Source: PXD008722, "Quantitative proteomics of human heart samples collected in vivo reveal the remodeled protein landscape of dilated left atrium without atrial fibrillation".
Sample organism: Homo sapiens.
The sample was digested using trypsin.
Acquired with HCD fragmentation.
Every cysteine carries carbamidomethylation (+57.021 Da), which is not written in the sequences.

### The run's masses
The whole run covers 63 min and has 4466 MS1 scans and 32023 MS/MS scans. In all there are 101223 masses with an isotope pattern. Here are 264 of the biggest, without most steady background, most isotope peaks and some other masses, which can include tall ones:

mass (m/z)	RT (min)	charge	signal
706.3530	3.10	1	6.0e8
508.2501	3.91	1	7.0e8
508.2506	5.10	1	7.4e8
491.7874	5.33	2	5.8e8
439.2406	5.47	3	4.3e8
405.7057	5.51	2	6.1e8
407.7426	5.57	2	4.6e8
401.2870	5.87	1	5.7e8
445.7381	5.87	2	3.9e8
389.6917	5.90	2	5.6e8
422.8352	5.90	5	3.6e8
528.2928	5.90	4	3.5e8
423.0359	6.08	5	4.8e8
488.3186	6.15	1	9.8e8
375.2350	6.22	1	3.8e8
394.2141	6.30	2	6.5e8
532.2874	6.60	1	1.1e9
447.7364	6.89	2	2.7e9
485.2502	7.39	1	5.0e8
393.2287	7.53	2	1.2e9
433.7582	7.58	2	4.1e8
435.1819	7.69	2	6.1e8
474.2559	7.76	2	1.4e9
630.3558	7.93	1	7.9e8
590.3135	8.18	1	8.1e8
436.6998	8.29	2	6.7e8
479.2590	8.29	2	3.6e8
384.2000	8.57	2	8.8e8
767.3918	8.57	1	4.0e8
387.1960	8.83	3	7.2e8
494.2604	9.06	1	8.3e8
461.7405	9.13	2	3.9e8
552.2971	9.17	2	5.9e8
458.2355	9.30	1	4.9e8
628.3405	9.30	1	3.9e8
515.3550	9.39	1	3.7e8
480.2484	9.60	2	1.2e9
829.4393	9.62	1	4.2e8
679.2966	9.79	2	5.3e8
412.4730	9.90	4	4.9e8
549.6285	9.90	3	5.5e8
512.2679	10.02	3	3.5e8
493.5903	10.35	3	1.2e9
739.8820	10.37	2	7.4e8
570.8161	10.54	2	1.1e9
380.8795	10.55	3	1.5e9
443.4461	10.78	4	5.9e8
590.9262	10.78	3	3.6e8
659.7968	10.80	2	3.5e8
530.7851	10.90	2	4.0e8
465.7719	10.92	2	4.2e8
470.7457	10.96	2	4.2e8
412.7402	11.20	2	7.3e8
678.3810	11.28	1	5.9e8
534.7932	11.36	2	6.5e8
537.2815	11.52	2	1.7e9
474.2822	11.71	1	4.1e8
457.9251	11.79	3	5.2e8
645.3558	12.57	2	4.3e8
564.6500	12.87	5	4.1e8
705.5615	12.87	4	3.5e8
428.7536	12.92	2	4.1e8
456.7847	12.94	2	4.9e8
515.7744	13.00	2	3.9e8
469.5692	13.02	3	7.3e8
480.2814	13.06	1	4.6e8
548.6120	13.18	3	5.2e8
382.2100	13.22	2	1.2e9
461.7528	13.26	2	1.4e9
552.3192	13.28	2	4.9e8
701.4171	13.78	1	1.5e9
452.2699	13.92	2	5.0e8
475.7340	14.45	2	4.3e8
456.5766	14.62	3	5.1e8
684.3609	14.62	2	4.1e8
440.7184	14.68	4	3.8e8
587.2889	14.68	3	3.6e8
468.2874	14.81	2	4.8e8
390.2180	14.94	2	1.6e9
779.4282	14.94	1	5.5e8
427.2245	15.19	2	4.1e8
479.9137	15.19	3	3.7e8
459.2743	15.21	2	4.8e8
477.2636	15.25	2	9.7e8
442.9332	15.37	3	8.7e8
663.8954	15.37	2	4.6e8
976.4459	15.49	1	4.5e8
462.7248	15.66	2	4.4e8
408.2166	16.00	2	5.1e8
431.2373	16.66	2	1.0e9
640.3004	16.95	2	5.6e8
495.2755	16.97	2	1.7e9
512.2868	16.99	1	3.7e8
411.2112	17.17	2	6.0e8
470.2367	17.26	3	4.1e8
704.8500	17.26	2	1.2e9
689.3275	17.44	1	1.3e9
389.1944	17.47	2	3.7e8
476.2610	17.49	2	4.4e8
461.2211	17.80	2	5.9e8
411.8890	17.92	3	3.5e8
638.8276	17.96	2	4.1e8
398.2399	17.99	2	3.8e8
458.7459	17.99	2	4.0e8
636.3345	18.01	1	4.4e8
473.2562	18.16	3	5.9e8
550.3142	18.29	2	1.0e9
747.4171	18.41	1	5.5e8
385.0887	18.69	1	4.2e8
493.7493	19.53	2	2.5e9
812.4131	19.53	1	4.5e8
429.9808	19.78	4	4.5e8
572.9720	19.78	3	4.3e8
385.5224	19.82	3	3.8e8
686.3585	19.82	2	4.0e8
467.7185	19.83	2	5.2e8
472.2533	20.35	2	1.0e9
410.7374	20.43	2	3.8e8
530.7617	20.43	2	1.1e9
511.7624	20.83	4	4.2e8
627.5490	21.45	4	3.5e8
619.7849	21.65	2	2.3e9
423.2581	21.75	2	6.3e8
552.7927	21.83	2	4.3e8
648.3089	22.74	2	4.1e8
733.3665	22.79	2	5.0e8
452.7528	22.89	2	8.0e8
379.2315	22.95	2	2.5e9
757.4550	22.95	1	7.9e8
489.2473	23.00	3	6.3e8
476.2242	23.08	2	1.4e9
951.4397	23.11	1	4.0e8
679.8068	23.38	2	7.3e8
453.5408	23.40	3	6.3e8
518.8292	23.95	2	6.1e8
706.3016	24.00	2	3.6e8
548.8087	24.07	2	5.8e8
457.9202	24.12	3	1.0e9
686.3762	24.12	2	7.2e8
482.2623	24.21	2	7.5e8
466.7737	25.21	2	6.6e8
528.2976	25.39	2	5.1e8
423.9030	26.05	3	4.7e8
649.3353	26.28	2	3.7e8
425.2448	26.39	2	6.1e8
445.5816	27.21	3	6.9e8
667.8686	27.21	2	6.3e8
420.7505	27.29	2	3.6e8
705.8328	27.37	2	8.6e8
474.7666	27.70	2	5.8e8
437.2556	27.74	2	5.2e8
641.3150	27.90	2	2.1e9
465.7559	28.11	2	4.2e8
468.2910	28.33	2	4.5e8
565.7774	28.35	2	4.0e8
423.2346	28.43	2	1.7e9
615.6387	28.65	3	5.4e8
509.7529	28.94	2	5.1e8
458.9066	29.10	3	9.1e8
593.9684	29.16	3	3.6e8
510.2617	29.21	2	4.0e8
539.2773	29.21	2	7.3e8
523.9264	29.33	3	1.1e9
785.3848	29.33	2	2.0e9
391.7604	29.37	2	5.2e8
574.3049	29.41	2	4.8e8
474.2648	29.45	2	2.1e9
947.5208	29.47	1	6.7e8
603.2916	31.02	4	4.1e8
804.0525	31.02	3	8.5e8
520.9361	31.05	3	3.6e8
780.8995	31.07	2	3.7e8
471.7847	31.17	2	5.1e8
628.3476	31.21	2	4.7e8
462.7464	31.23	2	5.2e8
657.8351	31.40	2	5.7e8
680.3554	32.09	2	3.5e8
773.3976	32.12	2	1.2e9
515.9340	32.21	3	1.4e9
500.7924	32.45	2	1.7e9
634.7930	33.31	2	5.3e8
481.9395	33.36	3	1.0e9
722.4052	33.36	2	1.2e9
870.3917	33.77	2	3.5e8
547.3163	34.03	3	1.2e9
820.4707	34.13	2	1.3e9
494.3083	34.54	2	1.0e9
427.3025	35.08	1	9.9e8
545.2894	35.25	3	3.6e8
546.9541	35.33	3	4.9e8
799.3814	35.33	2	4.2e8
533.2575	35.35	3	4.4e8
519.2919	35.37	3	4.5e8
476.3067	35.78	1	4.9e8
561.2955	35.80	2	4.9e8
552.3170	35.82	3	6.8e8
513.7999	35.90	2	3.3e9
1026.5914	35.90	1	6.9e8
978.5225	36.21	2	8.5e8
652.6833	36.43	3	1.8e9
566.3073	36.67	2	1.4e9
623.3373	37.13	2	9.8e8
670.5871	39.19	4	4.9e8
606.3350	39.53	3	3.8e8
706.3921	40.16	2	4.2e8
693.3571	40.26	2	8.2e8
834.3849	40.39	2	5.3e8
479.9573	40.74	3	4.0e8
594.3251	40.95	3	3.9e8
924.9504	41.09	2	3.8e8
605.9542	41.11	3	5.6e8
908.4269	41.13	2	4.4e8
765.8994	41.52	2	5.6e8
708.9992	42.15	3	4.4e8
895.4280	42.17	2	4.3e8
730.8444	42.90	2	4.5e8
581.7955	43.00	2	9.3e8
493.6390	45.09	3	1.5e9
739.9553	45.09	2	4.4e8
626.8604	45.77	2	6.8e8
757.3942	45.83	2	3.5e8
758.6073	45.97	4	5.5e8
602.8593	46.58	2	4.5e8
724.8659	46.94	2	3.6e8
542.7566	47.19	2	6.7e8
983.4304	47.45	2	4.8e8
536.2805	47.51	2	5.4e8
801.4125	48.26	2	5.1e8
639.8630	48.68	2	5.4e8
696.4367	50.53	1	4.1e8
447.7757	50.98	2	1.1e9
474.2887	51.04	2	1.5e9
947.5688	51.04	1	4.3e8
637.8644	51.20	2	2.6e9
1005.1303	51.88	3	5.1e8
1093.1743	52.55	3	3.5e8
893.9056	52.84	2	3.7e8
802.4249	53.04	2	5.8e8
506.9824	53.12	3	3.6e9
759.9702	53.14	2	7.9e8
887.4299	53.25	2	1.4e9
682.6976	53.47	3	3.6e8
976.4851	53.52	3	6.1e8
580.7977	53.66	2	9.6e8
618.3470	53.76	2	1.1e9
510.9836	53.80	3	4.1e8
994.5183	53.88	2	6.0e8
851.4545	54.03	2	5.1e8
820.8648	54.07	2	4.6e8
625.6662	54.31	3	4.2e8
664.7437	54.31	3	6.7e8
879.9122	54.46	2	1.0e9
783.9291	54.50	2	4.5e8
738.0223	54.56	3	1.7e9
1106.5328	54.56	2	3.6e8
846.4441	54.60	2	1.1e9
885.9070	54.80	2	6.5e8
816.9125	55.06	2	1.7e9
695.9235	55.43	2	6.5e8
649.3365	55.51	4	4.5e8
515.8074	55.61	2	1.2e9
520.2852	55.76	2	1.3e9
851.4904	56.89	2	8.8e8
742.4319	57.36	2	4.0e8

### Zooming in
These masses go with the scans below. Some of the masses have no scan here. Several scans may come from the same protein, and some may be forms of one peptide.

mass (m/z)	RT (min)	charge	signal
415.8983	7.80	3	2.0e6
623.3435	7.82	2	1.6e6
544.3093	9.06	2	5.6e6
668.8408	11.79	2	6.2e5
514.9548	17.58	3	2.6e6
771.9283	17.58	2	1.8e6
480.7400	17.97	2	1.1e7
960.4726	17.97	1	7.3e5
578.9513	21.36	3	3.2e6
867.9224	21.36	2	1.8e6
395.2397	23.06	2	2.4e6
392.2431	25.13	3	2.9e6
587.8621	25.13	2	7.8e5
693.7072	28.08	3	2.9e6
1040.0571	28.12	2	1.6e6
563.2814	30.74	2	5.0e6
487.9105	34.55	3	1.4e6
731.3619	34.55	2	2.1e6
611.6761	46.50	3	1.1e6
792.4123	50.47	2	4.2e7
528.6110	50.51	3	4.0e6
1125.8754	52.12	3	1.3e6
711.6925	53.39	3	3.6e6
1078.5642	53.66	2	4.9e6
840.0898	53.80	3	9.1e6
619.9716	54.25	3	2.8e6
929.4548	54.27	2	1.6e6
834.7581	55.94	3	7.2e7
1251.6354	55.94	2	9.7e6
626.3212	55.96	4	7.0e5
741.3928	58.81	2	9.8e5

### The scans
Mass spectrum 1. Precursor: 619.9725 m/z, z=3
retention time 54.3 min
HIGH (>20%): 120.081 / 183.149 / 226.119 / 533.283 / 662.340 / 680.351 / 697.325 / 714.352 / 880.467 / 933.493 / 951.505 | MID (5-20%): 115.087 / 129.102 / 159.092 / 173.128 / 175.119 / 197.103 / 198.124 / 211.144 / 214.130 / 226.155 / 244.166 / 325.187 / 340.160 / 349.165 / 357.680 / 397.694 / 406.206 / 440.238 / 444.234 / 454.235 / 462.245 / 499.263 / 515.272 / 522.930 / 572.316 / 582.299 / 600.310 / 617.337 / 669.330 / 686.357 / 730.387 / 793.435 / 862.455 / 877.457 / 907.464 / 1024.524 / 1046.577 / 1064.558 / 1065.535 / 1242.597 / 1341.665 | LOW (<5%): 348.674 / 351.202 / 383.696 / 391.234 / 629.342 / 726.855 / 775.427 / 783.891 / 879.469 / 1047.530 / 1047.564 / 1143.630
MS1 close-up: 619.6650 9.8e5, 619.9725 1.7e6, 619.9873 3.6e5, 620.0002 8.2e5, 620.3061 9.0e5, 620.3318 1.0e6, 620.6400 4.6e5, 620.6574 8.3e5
Fragment ions:
- 244.17: y(2)
- 391.23: y(3)
- 629.34: y(5)
- 730.39: y(6)
- 877.46: y(7)
- 1024.52: y(8)
- 1242.60: y(10)
- 1341.67: y(11)
- 783.89: y(13)²⁺
- 522.93: y(13)³⁺
- 129.10: y(1)-H2O
- 226.16: y(2)-H2O
- 726.86: y(12)-NH3²⁺
- 325.19: internal-PQV
- 340.16: internal-THT
- 120.08: imm. F
Assignment: SGFPQVSMFFTHTFPK
Certainty: 99%
Close rivals: none
Protein: Histidine-rich glycoprotein (HRG, P04196)

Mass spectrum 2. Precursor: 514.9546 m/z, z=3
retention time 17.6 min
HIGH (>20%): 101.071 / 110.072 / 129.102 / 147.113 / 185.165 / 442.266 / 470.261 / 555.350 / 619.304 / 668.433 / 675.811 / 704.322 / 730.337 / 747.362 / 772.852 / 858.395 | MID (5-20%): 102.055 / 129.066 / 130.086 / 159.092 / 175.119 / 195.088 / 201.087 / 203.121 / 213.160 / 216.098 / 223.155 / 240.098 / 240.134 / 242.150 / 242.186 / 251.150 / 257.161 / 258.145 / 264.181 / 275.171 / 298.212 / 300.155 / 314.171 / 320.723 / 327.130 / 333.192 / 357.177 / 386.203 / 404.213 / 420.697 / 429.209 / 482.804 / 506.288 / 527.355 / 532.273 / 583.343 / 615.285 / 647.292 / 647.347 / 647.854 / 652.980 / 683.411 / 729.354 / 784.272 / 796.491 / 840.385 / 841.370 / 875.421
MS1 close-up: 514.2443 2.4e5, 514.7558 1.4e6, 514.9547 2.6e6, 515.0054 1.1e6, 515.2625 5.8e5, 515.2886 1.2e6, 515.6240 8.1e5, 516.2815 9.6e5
Fragment ions:
- 147.11: y(1)
- 275.17: y(2)
- 404.21: y(3)
- 532.27: y(4)
- 619.30: y(5)
- 747.36: y(6)
- 875.42: y(7)
- 242.19: b(2)
- 442.27: b(4)
- 555.35: b(5)
- 668.43: b(6)
- 796.49: b(7)
- 129.10: y(1)-H2O
- 130.09: y(1)-NH3
- 257.16: y(2)-H2O
- 258.15: y(2)-NH3
- 386.20: y(3)-H2O
- 729.35: y(6)-H2O
- 730.34: y(6)-NH3
- 858.40: y(7)-NH3
- 429.21: y(7)-H2O²⁺
- 527.36: a(5)
- 298.21: internal-ALI
- 314.17: internal-EAL
- 101.07: imm. Q
- 102.06: imm. E
Assignment: IKEALIQQSQEQK
Certainty: 99%
Close rivals: none
Protein: Coiled-coil domain-containing protein 91 (CCDC91, Q7Z6B0)

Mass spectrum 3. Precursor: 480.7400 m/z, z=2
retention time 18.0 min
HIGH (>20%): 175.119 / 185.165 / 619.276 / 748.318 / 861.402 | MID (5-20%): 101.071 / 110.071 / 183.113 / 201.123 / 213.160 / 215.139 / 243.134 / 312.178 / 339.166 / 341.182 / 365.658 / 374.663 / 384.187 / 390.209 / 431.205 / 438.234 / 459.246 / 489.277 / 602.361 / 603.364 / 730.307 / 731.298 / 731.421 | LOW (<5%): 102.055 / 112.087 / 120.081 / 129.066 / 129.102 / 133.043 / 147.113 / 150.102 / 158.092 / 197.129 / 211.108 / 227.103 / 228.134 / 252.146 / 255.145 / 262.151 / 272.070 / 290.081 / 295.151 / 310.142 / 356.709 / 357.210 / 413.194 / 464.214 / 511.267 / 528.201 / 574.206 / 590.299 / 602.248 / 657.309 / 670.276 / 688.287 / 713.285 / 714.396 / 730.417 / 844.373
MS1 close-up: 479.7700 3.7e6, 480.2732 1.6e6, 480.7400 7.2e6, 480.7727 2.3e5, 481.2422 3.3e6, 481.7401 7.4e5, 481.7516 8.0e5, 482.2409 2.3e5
Fragment ions:
- 175.12: y(1)
- 312.18: y(2)
- 459.25: y(3)
- 619.28: y(4)
- 310.14: y(4)²⁺
- 748.32: y(5)
- 374.66: y(5)²⁺
- 861.40: y(6)
- 431.21: y(6)²⁺
- 213.16: b(2)
- 158.09: y(1)-NH3
- 295.15: y(2)-NH3
- 602.25: y(4)-NH3
- 730.31: y(5)-H2O
- 731.30: y(5)-NH3
- 365.66: y(5)-H2O²⁺
- 844.37: y(6)-NH3
- 185.17: a(2)
- 215.14: internal-LE-CO
- 243.13: internal-LE
- 272.07: internal-EC-H2O
- 290.08: internal-EC
- 574.21: internal-ECFH
- 102.06: imm. E
- 110.07: imm. H
- 112.09: imm. R-NH3
- 120.08: imm. F
- 133.04: imm. C(cam)
Assignment: VLECFHR
Certainty: 99%
Close rivals: none
Protein: MAP kinase-activated protein kinase 3 (MAPKAPK3, Q16644)

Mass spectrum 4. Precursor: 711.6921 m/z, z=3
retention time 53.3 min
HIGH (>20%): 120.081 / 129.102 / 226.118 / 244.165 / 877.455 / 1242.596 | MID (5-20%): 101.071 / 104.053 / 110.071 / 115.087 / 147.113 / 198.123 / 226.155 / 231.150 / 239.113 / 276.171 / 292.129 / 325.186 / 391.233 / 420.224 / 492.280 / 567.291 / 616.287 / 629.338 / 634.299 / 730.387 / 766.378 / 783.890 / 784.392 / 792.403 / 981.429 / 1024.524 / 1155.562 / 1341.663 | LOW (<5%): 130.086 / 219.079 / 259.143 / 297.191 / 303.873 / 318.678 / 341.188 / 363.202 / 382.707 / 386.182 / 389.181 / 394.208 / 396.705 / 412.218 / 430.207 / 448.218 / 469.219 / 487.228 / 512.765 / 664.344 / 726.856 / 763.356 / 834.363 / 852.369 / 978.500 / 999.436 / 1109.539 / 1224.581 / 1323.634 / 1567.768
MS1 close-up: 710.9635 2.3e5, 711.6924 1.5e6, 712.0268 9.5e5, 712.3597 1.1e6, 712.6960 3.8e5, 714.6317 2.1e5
Compared with scan 1, this peptide measures about 275.16 Da heavier. Recurring here: scan 1's y(3), y(5), y(6), y(7), y(8), y(10), y(11) and y(13)²⁺.
Fragment ions:
- 147.11: y(1)
- 244.17: y(2)
- 391.23: y(3)
- 492.28: y(4)
- 629.34: y(5)
- 730.39: y(6)
- 877.46: y(7)
- 1024.52: y(8)
- 512.77: y(8)²⁺
- 1155.56: y(9)
- 1242.60: y(10)
- 1341.66: y(11)
- 783.89: y(13)²⁺
- 276.17: b(2)
- 363.20: b(3)
- 420.22: b(4)
- 567.29: b(5)
- 664.34: b(6)
- 792.40: b(7)
- 396.71: b(7)²⁺
- 978.50: b(9)
- 1109.54: b(10)
- 129.10: y(1)-H2O
- 130.09: y(1)-NH3
- 226.16: y(2)-H2O
- 1224.58: y(10)-H2O
- 726.86: y(12)-NH3²⁺
- 259.14: b(2)-NH3
- 198.12: internal-PQ-CO
- 219.08: internal-SM
- 226.12: internal-PQ
- 239.11: internal-TH
- 292.13: internal-SGF
- 325.19: internal-PQV
- 386.18: internal-FTH
- 389.18: internal-SGFP
- 412.22: internal-PQVS
- 430.21: internal-GFPQ
- 487.23: internal-FTHT
- 101.07: imm. Q
- 104.05: imm. M
- 110.07: imm. H
- 120.08: imm. F
- 784.39: y(13)²⁺ isotope
Assignment: FKSGFPQVSMFFTHTFPK
Certainty: 99%
Close rivals: none
Protein: Histidine-rich glycoprotein (HRG, P04196)

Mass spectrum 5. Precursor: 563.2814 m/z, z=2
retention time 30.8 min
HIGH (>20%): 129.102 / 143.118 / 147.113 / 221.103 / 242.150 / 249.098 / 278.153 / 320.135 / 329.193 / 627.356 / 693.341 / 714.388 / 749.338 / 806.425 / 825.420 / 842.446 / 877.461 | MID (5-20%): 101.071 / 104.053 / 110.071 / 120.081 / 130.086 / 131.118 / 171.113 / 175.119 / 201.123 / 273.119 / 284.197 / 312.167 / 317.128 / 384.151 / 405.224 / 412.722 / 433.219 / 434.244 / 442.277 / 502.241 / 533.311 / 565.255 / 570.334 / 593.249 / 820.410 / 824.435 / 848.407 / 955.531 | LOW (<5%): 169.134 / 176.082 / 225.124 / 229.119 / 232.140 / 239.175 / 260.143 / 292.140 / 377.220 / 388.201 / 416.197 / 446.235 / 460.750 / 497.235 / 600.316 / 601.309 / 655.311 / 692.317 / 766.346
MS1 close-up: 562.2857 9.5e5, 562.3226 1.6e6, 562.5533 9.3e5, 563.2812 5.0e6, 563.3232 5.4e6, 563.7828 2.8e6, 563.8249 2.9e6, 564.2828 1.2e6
Fragment ions:
- 147.11: y(1)
- 278.15: y(2)
- 377.22: y(3)
- 434.24: y(4)
- 533.31: y(5)
- 693.34: y(6)
- 806.43: y(7)
- 877.46: y(8)
- 249.10: b(2)
- 320.14: b(3)
- 433.22: b(4)
- 593.25: b(5)
- 692.32: b(6)
- 749.34: b(7)
- 848.41: b(8)
- 129.10: y(1)-H2O
- 130.09: y(1)-NH3
- 260.14: y(2)-H2O
- 416.20: b(4)-NH3
- 221.10: a(2)
- 292.14: a(3)
- 405.22: a(4)
- 565.26: a(5)
- 820.41: a(8)
- 317.13: internal-CVG
- 101.07: imm. Q
- 104.05: imm. M
- 110.07: imm. H
Assignment: [-17.0265]-QHALCVGVMK
Certainty: 99%
Close rivals: none
Protein: Malignant T-cell-amplified sequence 1 (MCTS1, Q9ULC4) (or a close relative)

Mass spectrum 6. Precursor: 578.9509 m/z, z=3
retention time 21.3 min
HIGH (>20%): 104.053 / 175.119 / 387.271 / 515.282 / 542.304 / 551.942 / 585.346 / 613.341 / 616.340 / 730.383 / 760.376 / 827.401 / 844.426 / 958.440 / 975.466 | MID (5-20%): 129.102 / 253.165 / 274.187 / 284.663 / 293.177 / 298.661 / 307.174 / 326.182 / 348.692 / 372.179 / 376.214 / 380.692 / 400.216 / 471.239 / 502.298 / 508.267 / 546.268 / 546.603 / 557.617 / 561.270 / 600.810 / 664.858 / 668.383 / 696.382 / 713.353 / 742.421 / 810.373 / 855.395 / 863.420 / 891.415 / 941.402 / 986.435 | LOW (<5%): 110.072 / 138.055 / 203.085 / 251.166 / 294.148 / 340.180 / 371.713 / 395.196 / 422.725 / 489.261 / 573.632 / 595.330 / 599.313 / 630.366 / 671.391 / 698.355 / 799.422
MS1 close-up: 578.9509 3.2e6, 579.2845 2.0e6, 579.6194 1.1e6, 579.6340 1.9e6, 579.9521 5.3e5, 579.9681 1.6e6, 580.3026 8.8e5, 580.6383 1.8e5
Fragment ions:
- 175.12: y(1)
- 274.19: y(2)
- 387.27: y(3)
- 502.30: y(4)
- 616.34: y(5)
- 730.38: y(6)
- 844.43: y(7)
- 975.47: y(8)
- 542.30: b(5)
- 613.34: b(6)
- 307.17: b(6)²⁺
- 760.38: b(7)
- 380.69: b(7)²⁺
- 891.42: b(8)
- 599.31: y(5)-NH3
- 713.35: y(6)-NH3
- 827.40: y(7)-NH3
- 958.44: y(8)-NH3
- 253.17: b(2)-NH3
- 595.33: b(6)-H2O
- 298.66: b(6)-NH3²⁺
- 696.38: b(7)-CH4SO
- 372.18: b(7)-NH3²⁺
- 585.35: a(6)
- 863.42: a(8)
- 557.62: parent-CH4SO³⁺
- 104.05: imm. M
Assignment: LRASNAM[+15.9949]MNNNDLVR
Certainty: 99%
Close rivals: none
Protein: Tropomodulin-1 (TMOD1, P28289)

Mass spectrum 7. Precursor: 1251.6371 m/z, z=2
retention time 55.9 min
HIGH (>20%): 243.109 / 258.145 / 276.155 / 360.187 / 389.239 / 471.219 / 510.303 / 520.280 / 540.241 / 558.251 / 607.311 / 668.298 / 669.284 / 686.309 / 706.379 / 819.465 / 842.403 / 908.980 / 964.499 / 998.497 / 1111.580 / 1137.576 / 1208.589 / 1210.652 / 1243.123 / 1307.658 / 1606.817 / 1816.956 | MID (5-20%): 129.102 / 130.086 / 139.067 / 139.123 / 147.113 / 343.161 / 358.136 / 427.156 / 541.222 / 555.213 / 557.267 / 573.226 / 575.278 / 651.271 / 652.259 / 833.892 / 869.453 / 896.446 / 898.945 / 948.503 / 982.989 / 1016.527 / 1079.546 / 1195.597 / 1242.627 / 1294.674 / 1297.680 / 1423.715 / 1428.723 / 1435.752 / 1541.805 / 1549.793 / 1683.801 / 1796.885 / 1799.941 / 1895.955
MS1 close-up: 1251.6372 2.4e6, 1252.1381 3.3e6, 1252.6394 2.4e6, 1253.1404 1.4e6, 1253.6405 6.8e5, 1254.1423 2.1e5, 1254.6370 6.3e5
Fragment ions:
- 147.11: y(1)
- 276.16: y(2)
- 389.24: y(3)
- 520.28: y(4)
- 607.31: y(5)
- 706.38: y(6)
- 819.47: y(7)
- 948.50: y(8)
- 1079.55: y(9)
- 1208.59: y(10)
- 1307.66: y(11)
- 1435.75: y(12)
- 1549.79: y(13)
- 1606.82: y(14)
- 1816.96: y(16)
- 908.98: y(16)²⁺
- 1016.53: y(18)²⁺
- 1137.58: y(20)²⁺
- 343.16: b(3)
- 471.22: b(4)
- 558.25: b(5)
- 686.31: b(6)
- 896.45: b(8)
- 1195.60: b(11)
- 1294.67: b(12)
- 1423.72: b(13)
- 1683.80: b(15)
- 842.40: b(15)²⁺
- 1796.89: b(16)
- 898.95: b(16)²⁺
- 1895.96: b(17)
- 129.10: y(1)-H2O
- 130.09: y(1)-NH3
- 258.15: y(2)-H2O
- 1799.94: y(16)-NH3
- 964.50: y(17)-NH3²⁺
- 540.24: b(5)-H2O
- 541.22: b(5)-NH3
- 668.30: b(6)-H2O
- 669.28: b(6)-NH3
- 833.89: b(15)-NH3²⁺
- 982.99: b(18)-H2O²⁺
- 1242.63: parent-H2O²⁺
- 1243.12: parent-NH3²⁺
- 243.11: internal-NQ
- 358.14: internal-DNQ
- 510.30: internal-PLGNK
Assignment: IDNQSQPLGNKVEMEIVSMLEK
Certainty: 99%
Close rivals: none
Protein: Tropomodulin-1 (TMOD1, P28289)

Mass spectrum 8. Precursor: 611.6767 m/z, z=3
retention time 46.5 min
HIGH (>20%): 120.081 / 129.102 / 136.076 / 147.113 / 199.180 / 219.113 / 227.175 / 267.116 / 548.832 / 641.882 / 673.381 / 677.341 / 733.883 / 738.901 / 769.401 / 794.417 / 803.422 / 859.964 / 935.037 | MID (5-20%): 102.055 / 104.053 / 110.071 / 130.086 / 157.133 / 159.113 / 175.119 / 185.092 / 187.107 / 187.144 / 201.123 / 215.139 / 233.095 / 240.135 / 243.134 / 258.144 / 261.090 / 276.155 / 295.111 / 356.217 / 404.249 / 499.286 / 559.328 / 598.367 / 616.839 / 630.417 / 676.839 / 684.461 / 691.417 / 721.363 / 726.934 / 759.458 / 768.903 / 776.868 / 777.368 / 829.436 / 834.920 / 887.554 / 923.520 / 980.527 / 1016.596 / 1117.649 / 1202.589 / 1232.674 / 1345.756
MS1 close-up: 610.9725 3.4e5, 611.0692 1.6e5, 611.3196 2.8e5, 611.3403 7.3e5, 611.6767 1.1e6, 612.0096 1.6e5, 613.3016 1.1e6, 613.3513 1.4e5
Fragment ions:
- 147.11: y(1)
- 276.16: y(2)
- 404.25: y(3)
- 630.42: y(5)
- 759.46: y(6)
- 887.55: y(7)
- 1016.60: y(8)
- 1117.65: y(9)
- 559.33: y(9)²⁺
- 1232.67: y(10)
- 616.84: y(10)²⁺
- 1345.76: y(11)
- 673.38: y(11)²⁺
- 738.90: y(12)²⁺
- 803.42: y(13)²⁺
- 859.96: y(14)²⁺
- 227.18: b(2)
- 356.22: b(3)
- 1202.59: b(10)
- 129.10: y(1)-H2O
- 130.09: y(1)-NH3
- 258.14: y(2)-H2O
- 794.42: y(13)-H2O²⁺
- 199.18: a(2)
- 215.14: internal-LE-CO
- 233.10: internal-EM-CO
- 243.13: internal-LE
- 261.09: internal-EM
- 102.06: imm. E
- 104.05: imm. M
Assignment: LLEMLDTEKELLKEK as its M+1 isotope
Certainty: 99%
Close rivals: none
Protein: Coiled-coil domain-containing protein 91 (CCDC91, Q7Z6B0)

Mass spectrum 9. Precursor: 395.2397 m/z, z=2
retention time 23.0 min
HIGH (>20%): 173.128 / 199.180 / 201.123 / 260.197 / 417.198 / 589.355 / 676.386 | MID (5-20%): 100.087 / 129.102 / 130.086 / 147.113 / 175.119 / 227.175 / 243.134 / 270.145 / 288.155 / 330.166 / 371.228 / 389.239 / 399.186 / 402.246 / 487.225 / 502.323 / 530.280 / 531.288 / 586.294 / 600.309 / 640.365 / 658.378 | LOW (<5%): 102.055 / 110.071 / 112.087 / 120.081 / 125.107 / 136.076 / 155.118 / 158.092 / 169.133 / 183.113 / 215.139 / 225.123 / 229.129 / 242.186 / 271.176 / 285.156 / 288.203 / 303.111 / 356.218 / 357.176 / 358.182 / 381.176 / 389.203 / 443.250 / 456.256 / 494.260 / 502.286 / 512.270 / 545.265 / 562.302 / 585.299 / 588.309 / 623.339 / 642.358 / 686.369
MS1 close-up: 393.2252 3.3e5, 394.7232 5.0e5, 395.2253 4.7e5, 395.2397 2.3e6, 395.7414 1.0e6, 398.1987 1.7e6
Fragment ions:
- 147.11: y(1)
- 260.20: y(2)
- 389.24: y(3)
- 502.32: y(4)
- 589.36: y(5)
- 676.39: y(6)
- 201.12: b(2)
- 288.16: b(3)
- 530.28: b(5)
- 129.10: y(1)-H2O
- 130.09: y(1)-NH3
- 242.19: y(2)-H2O
- 371.23: y(3)-H2O
- 658.38: y(6)-H2O
- 183.11: b(2)-H2O
- 270.15: b(3)-H2O
- 512.27: b(5)-H2O
- 173.13: a(2)
- 502.29: a(5)
- 215.14: internal-LE-CO
- 225.12: internal-LE-H2O
- 243.13: internal-LE
- 330.17: internal-SLE
- 356.22: internal-LEI
- 417.20: internal-SSLE
- 443.25: internal-SLEI
- 102.06: imm. E
Assignment: ISSLEIK
Certainty: 99%
Close rivals: none
Protein: Coiled-coil domain-containing protein 91 (CCDC91, Q7Z6B0)

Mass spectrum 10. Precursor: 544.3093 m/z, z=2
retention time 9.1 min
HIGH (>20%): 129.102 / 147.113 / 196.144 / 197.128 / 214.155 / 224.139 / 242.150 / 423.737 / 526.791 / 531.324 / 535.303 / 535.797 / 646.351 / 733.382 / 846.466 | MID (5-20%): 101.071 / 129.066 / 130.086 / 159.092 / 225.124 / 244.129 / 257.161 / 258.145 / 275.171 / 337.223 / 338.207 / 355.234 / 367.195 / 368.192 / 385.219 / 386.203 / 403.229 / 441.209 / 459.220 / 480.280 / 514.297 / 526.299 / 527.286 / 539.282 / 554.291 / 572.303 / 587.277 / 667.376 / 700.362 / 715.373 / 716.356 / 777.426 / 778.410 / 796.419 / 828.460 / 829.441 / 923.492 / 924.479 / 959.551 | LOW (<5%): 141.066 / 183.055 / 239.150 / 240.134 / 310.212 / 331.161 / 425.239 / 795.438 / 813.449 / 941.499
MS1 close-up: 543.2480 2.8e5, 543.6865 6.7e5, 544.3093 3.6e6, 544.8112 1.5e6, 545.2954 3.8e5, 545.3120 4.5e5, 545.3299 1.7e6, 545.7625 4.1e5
Fragment ions:
- 147.11: y(1)
- 275.17: y(2)
- 403.23: y(3)
- 531.32: y(4)
- 646.35: y(5)
- 733.38: y(6)
- 367.20: y(6)²⁺
- 846.47: y(7)
- 423.74: y(7)²⁺
- 959.55: y(8)
- 480.28: y(8)²⁺
- 242.15: b(2)
- 355.23: b(3)
- 813.45: b(7)
- 941.50: b(8)
- 129.10: y(1)-H2O
- 130.09: y(1)-NH3
- 257.16: y(2)-H2O
- 258.15: y(2)-NH3
- 385.22: y(3)-H2O
- 386.20: y(3)-NH3
- 514.30: y(4)-NH3
- 715.37: y(6)-H2O
- 716.36: y(6)-NH3
- 828.46: y(7)-H2O
- 829.44: y(7)-NH3
- 224.14: b(2)-H2O
- 225.12: b(2)-NH3
- 337.22: b(3)-H2O
- 338.21: b(3)-NH3
- 425.24: b(4)-NH3
- 539.28: b(5)-H2O
- 667.38: b(6)-H2O
- 795.44: b(7)-H2O
- 796.42: b(7)-NH3
- 923.49: b(8)-H2O
- 924.48: b(8)-NH3
- 101.07: a(1)
- 214.16: a(2)
- 535.30: parent-H2O²⁺
- 535.80: parent-NH3²⁺
- 244.13: internal-DK
- 331.16: internal-SDK
- 459.22: internal-SDKQ
Assignment: QLLSDKQQK
Certainty: 99%
Close rivals: none
Protein: Ras GTPase-activating-like protein IQGAP1 (IQGAP1, P46940)

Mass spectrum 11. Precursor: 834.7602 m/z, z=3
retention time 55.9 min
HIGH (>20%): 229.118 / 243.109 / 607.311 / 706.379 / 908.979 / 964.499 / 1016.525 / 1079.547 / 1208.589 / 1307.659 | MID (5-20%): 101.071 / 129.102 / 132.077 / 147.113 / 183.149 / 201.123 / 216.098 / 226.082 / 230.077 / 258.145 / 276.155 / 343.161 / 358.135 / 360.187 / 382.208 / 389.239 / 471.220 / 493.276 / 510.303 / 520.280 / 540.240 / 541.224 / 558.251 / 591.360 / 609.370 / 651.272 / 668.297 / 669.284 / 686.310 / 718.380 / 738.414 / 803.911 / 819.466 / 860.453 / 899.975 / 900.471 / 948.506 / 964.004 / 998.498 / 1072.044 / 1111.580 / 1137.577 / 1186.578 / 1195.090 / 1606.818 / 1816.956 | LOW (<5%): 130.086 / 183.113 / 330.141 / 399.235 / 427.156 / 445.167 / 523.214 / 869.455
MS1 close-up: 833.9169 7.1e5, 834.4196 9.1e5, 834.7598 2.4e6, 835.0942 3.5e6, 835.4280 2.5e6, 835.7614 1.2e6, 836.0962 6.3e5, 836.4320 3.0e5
The same neutral mass as scan 7, in a different charge state and at about the same time. Shared peaks include that scan's y(9), y(10), y(11), y(14), y(16), y(16)²⁺, y(18)²⁺ and y(20)²⁺.
Fragment ions:
- 147.11: y(1)
- 276.16: y(2)
- 389.24: y(3)
- 520.28: y(4)
- 607.31: y(5)
- 706.38: y(6)
- 819.47: y(7)
- 948.51: y(8)
- 1079.55: y(9)
- 1208.59: y(10)
- 1307.66: y(11)
- 718.38: y(12)²⁺
- 1606.82: y(14)
- 803.91: y(14)²⁺
- 860.45: y(15)²⁺
- 1816.96: y(16)
- 908.98: y(16)²⁺
- 1016.53: y(18)²⁺
- 1137.58: y(20)²⁺
- 1195.09: y(21)²⁺
- 229.12: b(2)
- 343.16: b(3)
- 471.22: b(4)
- 558.25: b(5)
- 686.31: b(6)
- 129.10: y(1)-H2O
- 130.09: y(1)-NH3
- 258.15: y(2)-H2O
- 899.98: y(16)-H2O²⁺
- 900.47: y(16)-NH3²⁺
- 964.00: y(17)-H2O²⁺
- 964.50: y(17)-NH3²⁺
- 1072.04: y(19)-NH3²⁺
- 1186.58: y(21)-NH3²⁺
- 540.24: b(5)-H2O
- 541.22: b(5)-NH3
- 668.30: b(6)-H2O
- 669.28: b(6)-NH3
- 201.12: a(2)
- 216.10: internal-QS
- 230.08: internal-DN
- 243.11: internal-NQ
- 330.14: internal-NQS
- 358.14: internal-DNQ
- 382.21: internal-PLGN
- 399.24: internal-GNKV
- 445.17: internal-DNQS
- 510.30: internal-PLGNK
- 609.37: internal-PLGNKV
- 101.07: imm. Q
Assignment: IDNQSQPLGNKVEMEIVSMLEK
Certainty: 99%
Close rivals: none
Protein: Tropomodulin-1 (TMOD1, P28289)

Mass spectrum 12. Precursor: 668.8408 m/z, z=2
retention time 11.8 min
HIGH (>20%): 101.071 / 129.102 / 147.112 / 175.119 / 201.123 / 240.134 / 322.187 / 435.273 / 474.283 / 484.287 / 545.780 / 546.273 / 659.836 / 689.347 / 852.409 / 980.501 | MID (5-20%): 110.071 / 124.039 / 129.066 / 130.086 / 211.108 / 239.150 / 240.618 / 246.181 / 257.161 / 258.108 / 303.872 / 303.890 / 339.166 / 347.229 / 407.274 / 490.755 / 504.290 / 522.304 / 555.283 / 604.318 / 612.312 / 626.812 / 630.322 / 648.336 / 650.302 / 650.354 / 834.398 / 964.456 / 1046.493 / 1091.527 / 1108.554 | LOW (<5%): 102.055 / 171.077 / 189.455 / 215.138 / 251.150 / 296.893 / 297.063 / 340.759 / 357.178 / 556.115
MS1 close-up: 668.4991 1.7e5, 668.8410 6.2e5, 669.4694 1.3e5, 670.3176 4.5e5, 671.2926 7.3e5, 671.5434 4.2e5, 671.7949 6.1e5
Fragment ions:
- 147.11: y(1)
- 246.18: y(2)
- 689.35: y(6)
- 852.41: y(7)
- 980.50: y(8)
- 490.76: y(8)²⁺
- 1108.55: y(9)
- 604.32: y(10)²⁺
- 357.18: b(3)
- 648.34: b(5)
- 834.40: b(7)
- 129.10: y(1)-H2O
- 130.09: y(1)-NH3
- 1091.53: y(9)-NH3
- 545.78: y(9)-H2O²⁺
- 546.27: y(9)-NH3²⁺
- 211.11: b(2)-H2O
- 339.17: b(3)-H2O
- 630.32: b(5)-H2O
- 102.06: a(1)
- 201.12: a(2)
- 659.84: parent-H2O²⁺
- 257.16: internal-QK
- 258.11: internal-EQ
- 101.07: imm. Q
Assignment: EVQKYGEEQVK
Certainty: 99%
Close rivals: none
Protein: F-BAR domain only protein 2 (FCHO2, Q0JRZ9)

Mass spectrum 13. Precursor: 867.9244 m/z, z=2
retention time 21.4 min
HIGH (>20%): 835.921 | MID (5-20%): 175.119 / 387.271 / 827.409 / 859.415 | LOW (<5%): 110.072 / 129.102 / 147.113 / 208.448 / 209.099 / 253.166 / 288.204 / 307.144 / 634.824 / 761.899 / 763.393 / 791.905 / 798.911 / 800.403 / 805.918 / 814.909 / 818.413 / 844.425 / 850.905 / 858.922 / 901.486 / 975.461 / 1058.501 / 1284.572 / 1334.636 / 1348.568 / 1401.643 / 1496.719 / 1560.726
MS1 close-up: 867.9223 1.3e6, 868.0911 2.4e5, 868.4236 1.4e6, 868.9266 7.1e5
The same neutral mass as scan 6, in a different charge state and at about the same time. The peaks in common include scan 6's y(1), y(3), y(7) and y(8).
Fragment ions:
- 175.12: y(1)
- 387.27: y(3)
- 844.43: y(7)
- 975.46: y(8)
- 1348.57: b(12)
- 1560.73: b(14)
- 827.41: y(7)-NH3
- 1058.50: y(9)-CH4SO
- 1401.64: y(13)-CH4SO
- 253.17: b(2)-NH3
- 1284.57: b(12)-CH4SO
- 1496.72: b(14)-CH4SO
- 835.92: parent-CH4SO²⁺
- 858.92: parent-H2O²⁺
- 859.42: parent-NH3²⁺
Assignment: LRASNAM[+15.9949]MNNNDLVR
Certainty: 80%
Close rivals: LRASNAMM[+15.9949]NNNDLVR, probability 5%
Localization is not certain.
Protein: Tropomodulin-1 (TMOD1, P28289)

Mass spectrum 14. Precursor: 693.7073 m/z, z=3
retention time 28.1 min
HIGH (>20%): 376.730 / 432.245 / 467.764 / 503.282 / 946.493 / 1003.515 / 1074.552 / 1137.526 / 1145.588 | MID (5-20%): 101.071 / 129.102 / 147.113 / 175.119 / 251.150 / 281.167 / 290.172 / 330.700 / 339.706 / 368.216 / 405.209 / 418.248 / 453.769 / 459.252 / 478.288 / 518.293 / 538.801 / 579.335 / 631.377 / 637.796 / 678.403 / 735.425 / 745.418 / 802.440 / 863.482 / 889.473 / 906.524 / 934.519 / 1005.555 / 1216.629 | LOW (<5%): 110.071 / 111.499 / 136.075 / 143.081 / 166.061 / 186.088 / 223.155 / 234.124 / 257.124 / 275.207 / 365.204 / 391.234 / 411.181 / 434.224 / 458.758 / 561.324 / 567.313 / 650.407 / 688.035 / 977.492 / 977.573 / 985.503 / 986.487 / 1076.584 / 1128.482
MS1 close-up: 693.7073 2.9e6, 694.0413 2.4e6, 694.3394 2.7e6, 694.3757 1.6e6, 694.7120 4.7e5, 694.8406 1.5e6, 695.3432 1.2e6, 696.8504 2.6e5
Fragment ions:
- 175.12: y(1)
- 405.21: y(3)
- 518.29: y(4)
- 631.38: y(5)
- 745.42: y(6)
- 802.44: y(7)
- 889.47: y(8)
- 946.49: y(9)
- 1003.52: y(10)
- 1074.55: y(11)
- 1145.59: y(12)
- 1216.63: y(13)
- 365.20: b(3)
- 478.29: b(4)
- 579.34: b(5)
- 290.17: b(5)²⁺
- 678.40: b(6)
- 339.71: b(6)²⁺
- 735.43: b(7)
- 368.22: b(7)²⁺
- 863.48: b(8)
- 432.25: b(8)²⁺
- 934.52: b(9)
- 467.76: b(9)²⁺
- 1005.56: b(10)
- 503.28: b(10)²⁺
- 538.80: b(11)²⁺
- 567.31: b(12)²⁺
- 985.50: y(10)-H2O
- 986.49: y(10)-NH3
- 561.32: b(5)-H2O
- 281.17: b(5)-H2O²⁺
- 330.70: b(6)-H2O²⁺
- 458.76: b(9)-H2O²⁺
- 459.25: b(9)-NH3²⁺
- 650.41: a(6)
- 906.52: a(9)
- 688.04: parent-NH3³⁺
- 143.08: internal-AA
- 186.09: internal-GQ
- 223.16: internal-HL-CO
- 251.15: internal-HL
- 257.12: internal-GQA
- 101.07: imm. Q
- 110.07: imm. H
Assignment: RAHLTVGQAAAGGSGNLLTER
Certainty: 99%
Close rivals: none
Protein: Plakophilin-2 (PKP2, Q99959)

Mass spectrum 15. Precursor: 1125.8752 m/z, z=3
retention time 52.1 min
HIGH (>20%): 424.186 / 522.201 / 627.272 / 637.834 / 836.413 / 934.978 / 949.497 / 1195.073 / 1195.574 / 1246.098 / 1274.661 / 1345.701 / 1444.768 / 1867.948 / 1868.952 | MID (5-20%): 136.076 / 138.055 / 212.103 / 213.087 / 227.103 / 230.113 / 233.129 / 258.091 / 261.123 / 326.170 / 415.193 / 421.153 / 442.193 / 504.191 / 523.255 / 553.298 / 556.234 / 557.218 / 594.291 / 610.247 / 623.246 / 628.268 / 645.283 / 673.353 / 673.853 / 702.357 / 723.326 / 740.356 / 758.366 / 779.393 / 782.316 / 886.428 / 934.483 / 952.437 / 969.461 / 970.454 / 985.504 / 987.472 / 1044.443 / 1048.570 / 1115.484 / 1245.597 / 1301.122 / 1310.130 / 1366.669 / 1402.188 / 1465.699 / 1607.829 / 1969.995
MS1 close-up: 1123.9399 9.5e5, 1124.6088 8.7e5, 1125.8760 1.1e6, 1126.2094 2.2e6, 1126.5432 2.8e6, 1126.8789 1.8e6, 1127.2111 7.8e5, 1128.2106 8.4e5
Fragment ions:
- 553.30: y(4)
- 779.39: y(6)
- 836.41: y(7)
- 949.50: y(8)
- 1048.57: y(9)
- 1274.66: y(11)
- 637.83: y(11)²⁺
- 1345.70: y(12)
- 673.35: y(12)²⁺
- 1444.77: y(13)
- 1607.83: y(14)
- 1867.95: y(16)
- 934.48: y(16)²⁺
- 1195.07: y(20)²⁺
- 1245.60: y(21)²⁺
- 645.28: b(6)
- 758.37: b(7)
- 886.43: b(8)
- 987.47: b(9)
- 1301.12: y(22)-NH3²⁺
- 213.09: b(2)-H2O
- 442.19: b(4)-H2O
- 556.23: b(5)-H2O
- 557.22: b(5)-NH3
- 627.27: b(6)-H2O
- 740.36: b(7)-H2O
- 969.46: b(9)-H2O
- 970.45: b(9)-NH3
- 212.10: internal-TQ-H2O
- 227.10: internal-PE
- 230.11: internal-TQ
- 233.13: internal-PY-CO
- 258.09: internal-PC
- 261.12: internal-PY
- 326.17: internal-PEV
- 415.19: internal-TQNA
- 421.15: internal-PCY
- 424.19: internal-PYY
- 522.20: internal-TPCY
- 523.26: internal-PYYV
- 594.29: internal-PYYVA
- 782.32: internal-PCYTPY
- 136.08: imm. Y
- 673.85: y(12)²⁺ isotope
- 934.98: y(16)²⁺ isotope
- 1868.95: y(16) isotope
Assignment: ETTQNALQTPCYTPYYVAPEVLGPEKYDK
Certainty: 99%
Close rivals: none
Protein: MAP kinase-activated protein kinase 3 (MAPKAPK3, Q16644)

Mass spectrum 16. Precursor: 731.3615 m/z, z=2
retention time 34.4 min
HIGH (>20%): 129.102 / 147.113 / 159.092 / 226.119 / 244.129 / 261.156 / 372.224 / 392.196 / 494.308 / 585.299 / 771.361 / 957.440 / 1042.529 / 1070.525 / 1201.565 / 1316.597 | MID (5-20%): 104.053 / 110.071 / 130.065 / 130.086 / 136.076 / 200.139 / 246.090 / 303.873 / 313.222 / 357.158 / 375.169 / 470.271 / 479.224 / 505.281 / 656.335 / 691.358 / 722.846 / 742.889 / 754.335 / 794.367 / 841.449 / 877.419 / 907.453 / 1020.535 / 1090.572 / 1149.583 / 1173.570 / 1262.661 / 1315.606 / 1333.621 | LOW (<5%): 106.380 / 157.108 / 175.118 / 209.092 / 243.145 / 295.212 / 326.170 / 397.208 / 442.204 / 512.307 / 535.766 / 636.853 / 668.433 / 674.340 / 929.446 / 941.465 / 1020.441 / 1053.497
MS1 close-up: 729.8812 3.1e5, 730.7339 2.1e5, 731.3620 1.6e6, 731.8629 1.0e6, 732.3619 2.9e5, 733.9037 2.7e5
Fragment ions:
- 147.11: y(1)
- 261.16: y(2)
- 392.20: y(3)
- 505.28: y(4)
- 691.36: y(5)
- 877.42: y(7)
- 470.27: b(4)
- 585.30: b(5)
- 656.34: b(6)
- 771.36: b(7)
- 957.44: b(8)
- 479.22: b(8)²⁺
- 1070.53: b(9)
- 535.77: b(9)²⁺
- 1201.57: b(10)
- 1315.61: b(11)
- 129.10: y(1)-H2O
- 130.09: y(1)-NH3
- 243.15: y(2)-H2O
- 244.13: y(2)-NH3
- 375.17: y(3)-NH3
- 754.34: b(7)-NH3
- 1053.50: b(9)-NH3
- 929.45: a(8)
- 1042.53: a(9)
- 1173.57: a(10)
- 722.85: parent-NH3²⁺
- 246.09: internal-MN
- 104.05: imm. M
- 159.09: imm. W
Assignment: RAIEDADWIMNK
Certainty: 99%
Close rivals: none
Protein: LYR motif-containing protein 9 (LYRM9, A8MSI8)
Probable second peptide in the scan: AKIELLGSYDPQK (2+), giving b(2) 200.14, b(3) 313.22, y(3) 372.22, b(6) 668.43, y(7) 794.37, y(8) 907.45, y(9) 1020.54, b(10) 1090.57, y(10) 1149.58, y(11) 1262.66

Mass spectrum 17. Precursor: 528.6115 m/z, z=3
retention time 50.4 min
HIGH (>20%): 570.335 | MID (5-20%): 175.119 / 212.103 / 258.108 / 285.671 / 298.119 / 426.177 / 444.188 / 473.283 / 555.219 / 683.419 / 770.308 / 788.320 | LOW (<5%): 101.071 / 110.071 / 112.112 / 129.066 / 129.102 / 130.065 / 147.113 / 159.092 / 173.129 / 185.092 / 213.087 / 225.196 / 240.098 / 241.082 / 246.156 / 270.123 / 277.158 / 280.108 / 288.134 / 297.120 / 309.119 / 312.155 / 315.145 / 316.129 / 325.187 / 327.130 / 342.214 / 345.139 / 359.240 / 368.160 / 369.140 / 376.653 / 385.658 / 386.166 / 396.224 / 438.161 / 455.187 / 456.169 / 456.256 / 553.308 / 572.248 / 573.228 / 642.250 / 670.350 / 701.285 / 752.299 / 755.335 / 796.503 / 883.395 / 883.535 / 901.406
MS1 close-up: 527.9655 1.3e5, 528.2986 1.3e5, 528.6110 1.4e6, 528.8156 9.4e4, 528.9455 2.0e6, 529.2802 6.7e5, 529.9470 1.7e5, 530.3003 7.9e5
Fragment ions:
- 175.12: y(1)
- 246.16: y(2)
- 359.24: y(3)
- 473.28: y(4)
- 570.34: y(5)
- 285.67: y(5)²⁺
- 683.42: y(6)
- 342.21: y(6)²⁺
- 796.50: y(7)
- 883.54: y(8)
- 316.13: b(2)
- 444.19: b(3)
- 573.23: b(4)
- 701.29: b(5)
- 788.32: b(6)
- 901.41: b(7)
- 456.26: y(4)-NH3
- 553.31: y(5)-NH3
- 277.16: y(5)-NH3²⁺
- 298.12: b(2)-H2O
- 426.18: b(3)-H2O
- 555.22: b(4)-H2O
- 770.31: b(6)-H2O
- 883.40: b(7)-H2O
- 288.13: a(2)
- 212.10: internal-PN
- 240.10: internal-QE-H2O
- 258.11: internal-QE
- 315.15: internal-WQ
- 325.19: internal-IPN
- 327.13: internal-EQS-H2O
- 345.14: internal-EQS
- 386.17: internal-QEQ
- 396.22: internal-PNLA
- 572.25: internal-WQEQ
- 101.07: imm. Q
- 159.09: imm. W
Assignment: EWQEQSIIPNLAR
Certainty: 99%
Close rivals: none
Protein: Protein NipSnap homolog 3B (NIPSNAP3B, Q9BS92)

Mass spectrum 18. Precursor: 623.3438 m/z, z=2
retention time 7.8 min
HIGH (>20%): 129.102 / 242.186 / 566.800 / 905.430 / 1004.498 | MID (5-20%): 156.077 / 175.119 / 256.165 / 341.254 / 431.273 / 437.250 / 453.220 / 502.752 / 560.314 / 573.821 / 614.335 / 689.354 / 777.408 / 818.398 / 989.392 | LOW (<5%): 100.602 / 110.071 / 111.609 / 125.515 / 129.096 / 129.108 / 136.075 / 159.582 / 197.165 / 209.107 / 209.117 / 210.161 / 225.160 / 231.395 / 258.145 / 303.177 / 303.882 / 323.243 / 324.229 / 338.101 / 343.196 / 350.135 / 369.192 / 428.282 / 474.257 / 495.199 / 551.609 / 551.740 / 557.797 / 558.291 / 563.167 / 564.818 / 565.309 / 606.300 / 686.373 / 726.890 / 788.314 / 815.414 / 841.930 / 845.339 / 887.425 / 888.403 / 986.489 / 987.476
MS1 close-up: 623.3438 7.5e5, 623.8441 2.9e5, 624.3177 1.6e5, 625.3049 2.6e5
Fragment ions:
- 175.12: y(1)
- 303.18: y(2)
- 431.27: y(3)
- 560.31: y(4)
- 689.35: y(5)
- 818.40: y(6)
- 905.43: y(7)
- 453.22: y(7)²⁺
- 1004.50: y(8)
- 502.75: y(8)²⁺
- 566.80: y(9)²⁺
- 242.19: b(2)
- 341.25: b(3)
- 428.28: b(4)
- 686.37: b(6)
- 815.41: b(7)
- 887.43: y(7)-H2O
- 888.40: y(7)-NH3
- 986.49: y(8)-H2O
- 987.48: y(8)-NH3
- 557.80: y(9)-H2O²⁺
- 558.29: y(9)-NH3²⁺
- 225.16: b(2)-NH3
- 323.24: b(3)-H2O
- 324.23: b(3)-NH3
- 614.34: parent-H2O²⁺
- 258.15: internal-EK
Assignment: LKVSEEEKQR
Certainty: 99%
Close rivals: none
Protein: Coiled-coil domain-containing protein 91 (CCDC91, Q7Z6B0)

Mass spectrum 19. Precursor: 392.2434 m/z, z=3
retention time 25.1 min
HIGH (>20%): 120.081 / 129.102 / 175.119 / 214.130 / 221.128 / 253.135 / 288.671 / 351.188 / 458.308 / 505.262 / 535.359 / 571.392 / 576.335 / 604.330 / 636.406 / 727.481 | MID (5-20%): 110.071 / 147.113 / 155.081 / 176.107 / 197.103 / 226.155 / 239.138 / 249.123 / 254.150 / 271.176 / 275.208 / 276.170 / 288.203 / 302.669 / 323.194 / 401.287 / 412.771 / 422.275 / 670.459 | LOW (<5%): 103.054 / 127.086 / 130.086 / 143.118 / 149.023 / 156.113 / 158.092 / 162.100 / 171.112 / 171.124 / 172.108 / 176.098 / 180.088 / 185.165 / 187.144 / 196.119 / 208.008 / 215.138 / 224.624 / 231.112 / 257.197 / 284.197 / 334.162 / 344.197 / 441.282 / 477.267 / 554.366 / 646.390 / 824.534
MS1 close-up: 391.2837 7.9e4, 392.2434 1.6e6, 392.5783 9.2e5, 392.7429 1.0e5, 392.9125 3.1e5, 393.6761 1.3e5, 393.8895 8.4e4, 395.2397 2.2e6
Fragment ions:
- 175.12: y(1)
- 288.20: y(2)
- 401.29: y(3)
- 458.31: y(4)
- 571.39: y(5)
- 670.46: y(6)
- 727.48: y(7)
- 824.53: y(8)
- 412.77: y(8)²⁺
- 214.13: b(2)
- 351.19: b(3)
- 176.10: b(3)²⁺
- 224.62: b(4)²⁺
- 505.26: b(5)
- 253.14: b(5)²⁺
- 604.33: b(6)
- 302.67: b(6)²⁺
- 158.09: y(1)-NH3
- 271.18: y(2)-NH3
- 441.28: y(4)-NH3
- 554.37: y(5)-NH3
- 196.12: b(2)-H2O
- 197.10: b(2)-NH3
- 334.16: b(3)-NH3
- 323.19: a(3)
- 477.27: a(5)
- 576.34: a(6)
- 127.09: internal-PG-CO
- 143.12: internal-IG-CO
- 155.08: internal-PG
- 171.11: internal-IG
- 254.15: internal-PGV
- 284.20: internal-IGL
- 110.07: imm. H
Assignment: GRHPGVIGLLR
Certainty: 99%
Close rivals: none
Protein: 60 kDa lysophospholipase (ASPG, Q86U10)

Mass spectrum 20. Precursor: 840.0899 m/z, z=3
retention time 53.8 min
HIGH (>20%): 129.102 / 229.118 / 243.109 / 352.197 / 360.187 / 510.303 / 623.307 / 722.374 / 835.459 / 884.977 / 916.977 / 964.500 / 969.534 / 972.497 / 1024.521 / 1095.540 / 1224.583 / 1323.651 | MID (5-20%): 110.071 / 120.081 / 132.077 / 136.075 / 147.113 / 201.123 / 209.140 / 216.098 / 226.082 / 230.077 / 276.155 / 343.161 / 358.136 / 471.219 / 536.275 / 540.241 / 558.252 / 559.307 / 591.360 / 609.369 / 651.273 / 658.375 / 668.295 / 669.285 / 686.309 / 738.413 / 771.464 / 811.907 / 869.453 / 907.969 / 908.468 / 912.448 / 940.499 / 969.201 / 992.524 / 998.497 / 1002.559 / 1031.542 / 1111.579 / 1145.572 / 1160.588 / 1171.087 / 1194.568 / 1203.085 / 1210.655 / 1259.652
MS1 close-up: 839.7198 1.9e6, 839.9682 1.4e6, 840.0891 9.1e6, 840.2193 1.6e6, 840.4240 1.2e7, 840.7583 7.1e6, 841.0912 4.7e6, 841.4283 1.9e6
Relative to scan 7, the neutral mass is about 15.99 Da heavier. Shared peaks include that scan's b(3), b(4), b(5), b(6), y(1) and y(2). Shifted by that mass: that scan's y(4) to 536.28, y(5) to 623.31, y(6) to 722.37, y(7) to 835.46, y(8) to 964.50.
Fragment ions:
- 147.11: y(1)
- 276.16: y(2)
- 536.28: y(4)
- 623.31: y(5)
- 722.37: y(6)
- 835.46: y(7)
- 964.50: y(8)
- 1095.54: y(9)
- 1224.58: y(10)
- 1323.65: y(11)
- 811.91: y(14)²⁺
- 916.98: y(16)²⁺
- 1024.52: y(18)²⁺
- 1145.57: y(20)²⁺
- 1203.09: y(21)²⁺
- 229.12: b(2)
- 343.16: b(3)
- 471.22: b(4)
- 558.25: b(5)
- 686.31: b(6)
- 129.10: y(1)-H2O
- 559.31: y(5)-CH4SO
- 658.38: y(6)-CH4SO
- 771.46: y(7)-CH4SO
- 1031.54: y(9)-CH4SO
- 1160.59: y(10)-CH4SO
- 1259.65: y(11)-CH4SO
- 884.98: y(16)-CH4SO²⁺
- 907.97: y(16)-H2O²⁺
- 908.47: y(16)-NH3²⁺
- 972.50: y(17)-NH3²⁺
- 992.52: y(18)-CH4SO²⁺
- 1171.09: y(21)-CH4SO²⁺
- 1194.57: y(21)-NH3²⁺
- 540.24: b(5)-H2O
- 668.30: b(6)-H2O
- 669.29: b(6)-NH3
- 201.12: a(2)
- 216.10: internal-QS
- 230.08: internal-DN
- 243.11: internal-NQ
- 358.14: internal-DNQ
- 510.30: internal-PLGNK
- 609.37: internal-PLGNKV
Assignment: IDNQSQPLGNKVEMEIVSM[+15.9949]LEK
Certainty: 99%
Close rivals: none
Protein: Tropomodulin-1 (TMOD1, P28289)

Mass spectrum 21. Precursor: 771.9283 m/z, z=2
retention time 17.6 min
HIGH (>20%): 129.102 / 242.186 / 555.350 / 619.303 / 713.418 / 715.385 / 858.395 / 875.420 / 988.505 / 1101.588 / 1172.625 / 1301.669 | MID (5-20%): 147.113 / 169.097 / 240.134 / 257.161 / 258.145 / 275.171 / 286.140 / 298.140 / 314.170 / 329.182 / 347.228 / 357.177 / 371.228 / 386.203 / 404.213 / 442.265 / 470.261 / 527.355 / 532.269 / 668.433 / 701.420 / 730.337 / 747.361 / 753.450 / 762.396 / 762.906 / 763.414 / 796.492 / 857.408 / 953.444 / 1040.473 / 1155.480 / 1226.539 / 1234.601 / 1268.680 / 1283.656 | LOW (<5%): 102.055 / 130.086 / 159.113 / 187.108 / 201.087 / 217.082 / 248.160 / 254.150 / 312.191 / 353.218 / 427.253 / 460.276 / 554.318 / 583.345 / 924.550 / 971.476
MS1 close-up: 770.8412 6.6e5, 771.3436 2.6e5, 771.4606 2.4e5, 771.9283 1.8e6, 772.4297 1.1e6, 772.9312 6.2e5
Same neutral mass as scan 2, at another charge and at about the same time. The peaks in common include scan 2's b(7), y(1), y(2), y(3), y(4), y(5), y(6) and y(7).
Fragment ions:
- 147.11: y(1)
- 275.17: y(2)
- 404.21: y(3)
- 532.27: y(4)
- 619.30: y(5)
- 747.36: y(6)
- 875.42: y(7)
- 988.51: y(8)
- 1101.59: y(9)
- 1172.63: y(10)
- 1301.67: y(11)
- 715.39: y(12)²⁺
- 242.19: b(2)
- 371.23: b(3)
- 442.27: b(4)
- 555.35: b(5)
- 668.43: b(6)
- 796.49: b(7)
- 924.55: b(8)
- 1268.68: b(11)
- 129.10: y(1)-H2O
- 130.09: y(1)-NH3
- 257.16: y(2)-H2O
- 258.15: y(2)-NH3
- 386.20: y(3)-H2O
- 730.34: y(6)-NH3
- 857.41: y(7)-H2O
- 858.40: y(7)-NH3
- 971.48: y(8)-NH3
- 1283.66: y(11)-H2O
- 353.22: b(3)-H2O
- 527.36: a(5)
- 763.41: parent-NH3²⁺
- 201.09: internal-EA
- 314.17: internal-EAL
- 329.18: internal-KEA
- 427.25: internal-EALI
- 102.06: imm. E
Assignment: IKEALIQQSQEQK
Certainty: 99%
Close rivals: none
Protein: Coiled-coil domain-containing protein 91 (CCDC91, Q7Z6B0)

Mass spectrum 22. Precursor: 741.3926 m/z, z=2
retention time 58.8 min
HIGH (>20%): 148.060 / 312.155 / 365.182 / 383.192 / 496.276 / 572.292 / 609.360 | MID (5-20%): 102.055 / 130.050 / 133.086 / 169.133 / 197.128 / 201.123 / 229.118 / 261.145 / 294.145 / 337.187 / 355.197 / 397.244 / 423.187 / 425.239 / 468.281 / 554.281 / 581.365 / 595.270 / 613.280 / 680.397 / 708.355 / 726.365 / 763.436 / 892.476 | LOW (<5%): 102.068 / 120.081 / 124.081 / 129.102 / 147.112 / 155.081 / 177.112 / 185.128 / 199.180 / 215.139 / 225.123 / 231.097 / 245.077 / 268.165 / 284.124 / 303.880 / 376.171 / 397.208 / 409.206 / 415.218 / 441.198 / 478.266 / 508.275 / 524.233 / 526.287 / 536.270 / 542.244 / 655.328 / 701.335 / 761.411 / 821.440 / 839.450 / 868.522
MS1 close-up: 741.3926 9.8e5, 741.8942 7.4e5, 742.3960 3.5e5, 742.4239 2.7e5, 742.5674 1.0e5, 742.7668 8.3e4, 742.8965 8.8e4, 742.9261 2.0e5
Fragment ions:
- 148.06: y(1)
- 261.15: y(2)
- 376.17: y(3)
- 572.29: y(5)
- 701.34: y(6)
- 225.12: b(2)
- 312.16: b(3)
- 383.19: b(4)
- 496.28: b(5)
- 609.36: b(6)
- 680.40: b(7)
- 130.05: y(1)-H2O
- 554.28: y(5)-H2O
- 294.15: b(3)-H2O
- 365.18: b(4)-H2O
- 478.27: b(5)-H2O
- 763.44: b(8)-H2O
- 892.48: b(9)-H2O
- 197.13: a(2)
- 355.20: a(4)
- 468.28: a(5)
- 581.37: a(6)
- 185.13: internal-AL
- 201.12: internal-LS
- 229.12: internal-DI
- 231.10: internal-TE
- 415.22: internal-IATE
- 425.24: internal-PVDI
- 441.20: internal-EPVD
- 102.06: imm. E
Assignment: [-17.0265]-QLSALIATEPVDIE
Certainty: 99%
Close rivals: none
Protein: Coiled-coil domain-containing protein 91 (CCDC91, Q7Z6B0)

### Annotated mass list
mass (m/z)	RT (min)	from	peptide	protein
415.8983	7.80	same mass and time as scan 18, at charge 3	LKVSEEEKQR	CCDC91
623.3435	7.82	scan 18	LKVSEEEKQR	CCDC91
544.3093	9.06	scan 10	QLLSDKQQK	IQGAP1
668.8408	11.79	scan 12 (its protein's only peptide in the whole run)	EVQKYGEEQVK	FCHO2 (rests on one peptide)
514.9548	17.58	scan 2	IKEALIQQSQEQK	CCDC91
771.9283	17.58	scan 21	IKEALIQQSQEQK	CCDC91
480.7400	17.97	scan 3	VLECFHR	MAPKAPK3
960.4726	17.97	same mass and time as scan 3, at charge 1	VLECFHR	MAPKAPK3
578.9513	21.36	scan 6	LRASNAM[+15.9949]MNNNDLVR	TMOD1
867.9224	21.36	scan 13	LRASNAM[+15.9949]MNNNDLVR (site uncertain)	TMOD1
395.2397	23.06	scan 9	ISSLEIK	CCDC91
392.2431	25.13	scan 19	GRHPGVIGLLR	ASPG
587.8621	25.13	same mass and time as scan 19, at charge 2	GRHPGVIGLLR	ASPG
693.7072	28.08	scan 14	RAHLTVGQAAAGGSGNLLTER	PKP2
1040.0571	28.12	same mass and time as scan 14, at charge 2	RAHLTVGQAAAGGSGNLLTER	PKP2
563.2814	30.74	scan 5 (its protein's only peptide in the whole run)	[-17.0265]-QHALCVGVMK	MCTS1 (or a close relative) (rests on one peptide)
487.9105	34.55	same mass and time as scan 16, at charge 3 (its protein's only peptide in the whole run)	RAIEDADWIMNK	LYRM9 (rests on one peptide)
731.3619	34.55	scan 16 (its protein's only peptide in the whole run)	RAIEDADWIMNK	LYRM9 (rests on one peptide)
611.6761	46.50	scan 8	LLEMLDTEKELLKEK as its M+1 isotope	CCDC91
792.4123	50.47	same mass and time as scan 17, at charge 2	EWQEQSIIPNLAR	NIPSNAP3B
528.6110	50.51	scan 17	EWQEQSIIPNLAR	NIPSNAP3B
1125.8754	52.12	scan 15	ETTQNALQTPCYTPYYVAPEVLGPEKYDK	MAPKAPK3
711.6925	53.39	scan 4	FKSGFPQVSMFFTHTFPK	HRG
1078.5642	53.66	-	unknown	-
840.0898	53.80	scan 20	IDNQSQPLGNKVEMEIVSM[+15.9949]LEK	TMOD1
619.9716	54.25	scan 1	SGFPQVSMFFTHTFPK	HRG
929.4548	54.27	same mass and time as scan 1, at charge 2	SGFPQVSMFFTHTFPK	HRG
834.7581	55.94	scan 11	IDNQSQPLGNKVEMEIVSMLEK	TMOD1
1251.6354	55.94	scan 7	IDNQSQPLGNKVEMEIVSMLEK	TMOD1
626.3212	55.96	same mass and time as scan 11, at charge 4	IDNQSQPLGNKVEMEIVSMLEK	TMOD1
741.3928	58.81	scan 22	[-17.0265]-QLSALIATEPVDIE	CCDC91

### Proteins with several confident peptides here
- Scans 1 and 4: 2 peptides of Histidine-rich glycoprotein (HRG, P04196). These scans cover residues 508-525 of its 525 residues.
- Scans 2, 8, 9, 18, 21 and 22: 5 peptides of Coiled-coil domain-containing protein 91 (CCDC91, Q7Z6B0). These scans cover residues 138-154, 258-285 and 428-441 of its 441 residues.
- Scans 3 and 15: 2 peptides of MAP kinase-activated protein kinase 3 (MAPKAPK3, Q16644). These scans cover residues 58-64 and 193-221 of its 382 residues.
- Scans 6, 7, 11, 13 and 20: 2 peptides of Tropomodulin-1 (TMOD1, P28289). These scans cover residues 287-308 and 326-340 of its 359 residues.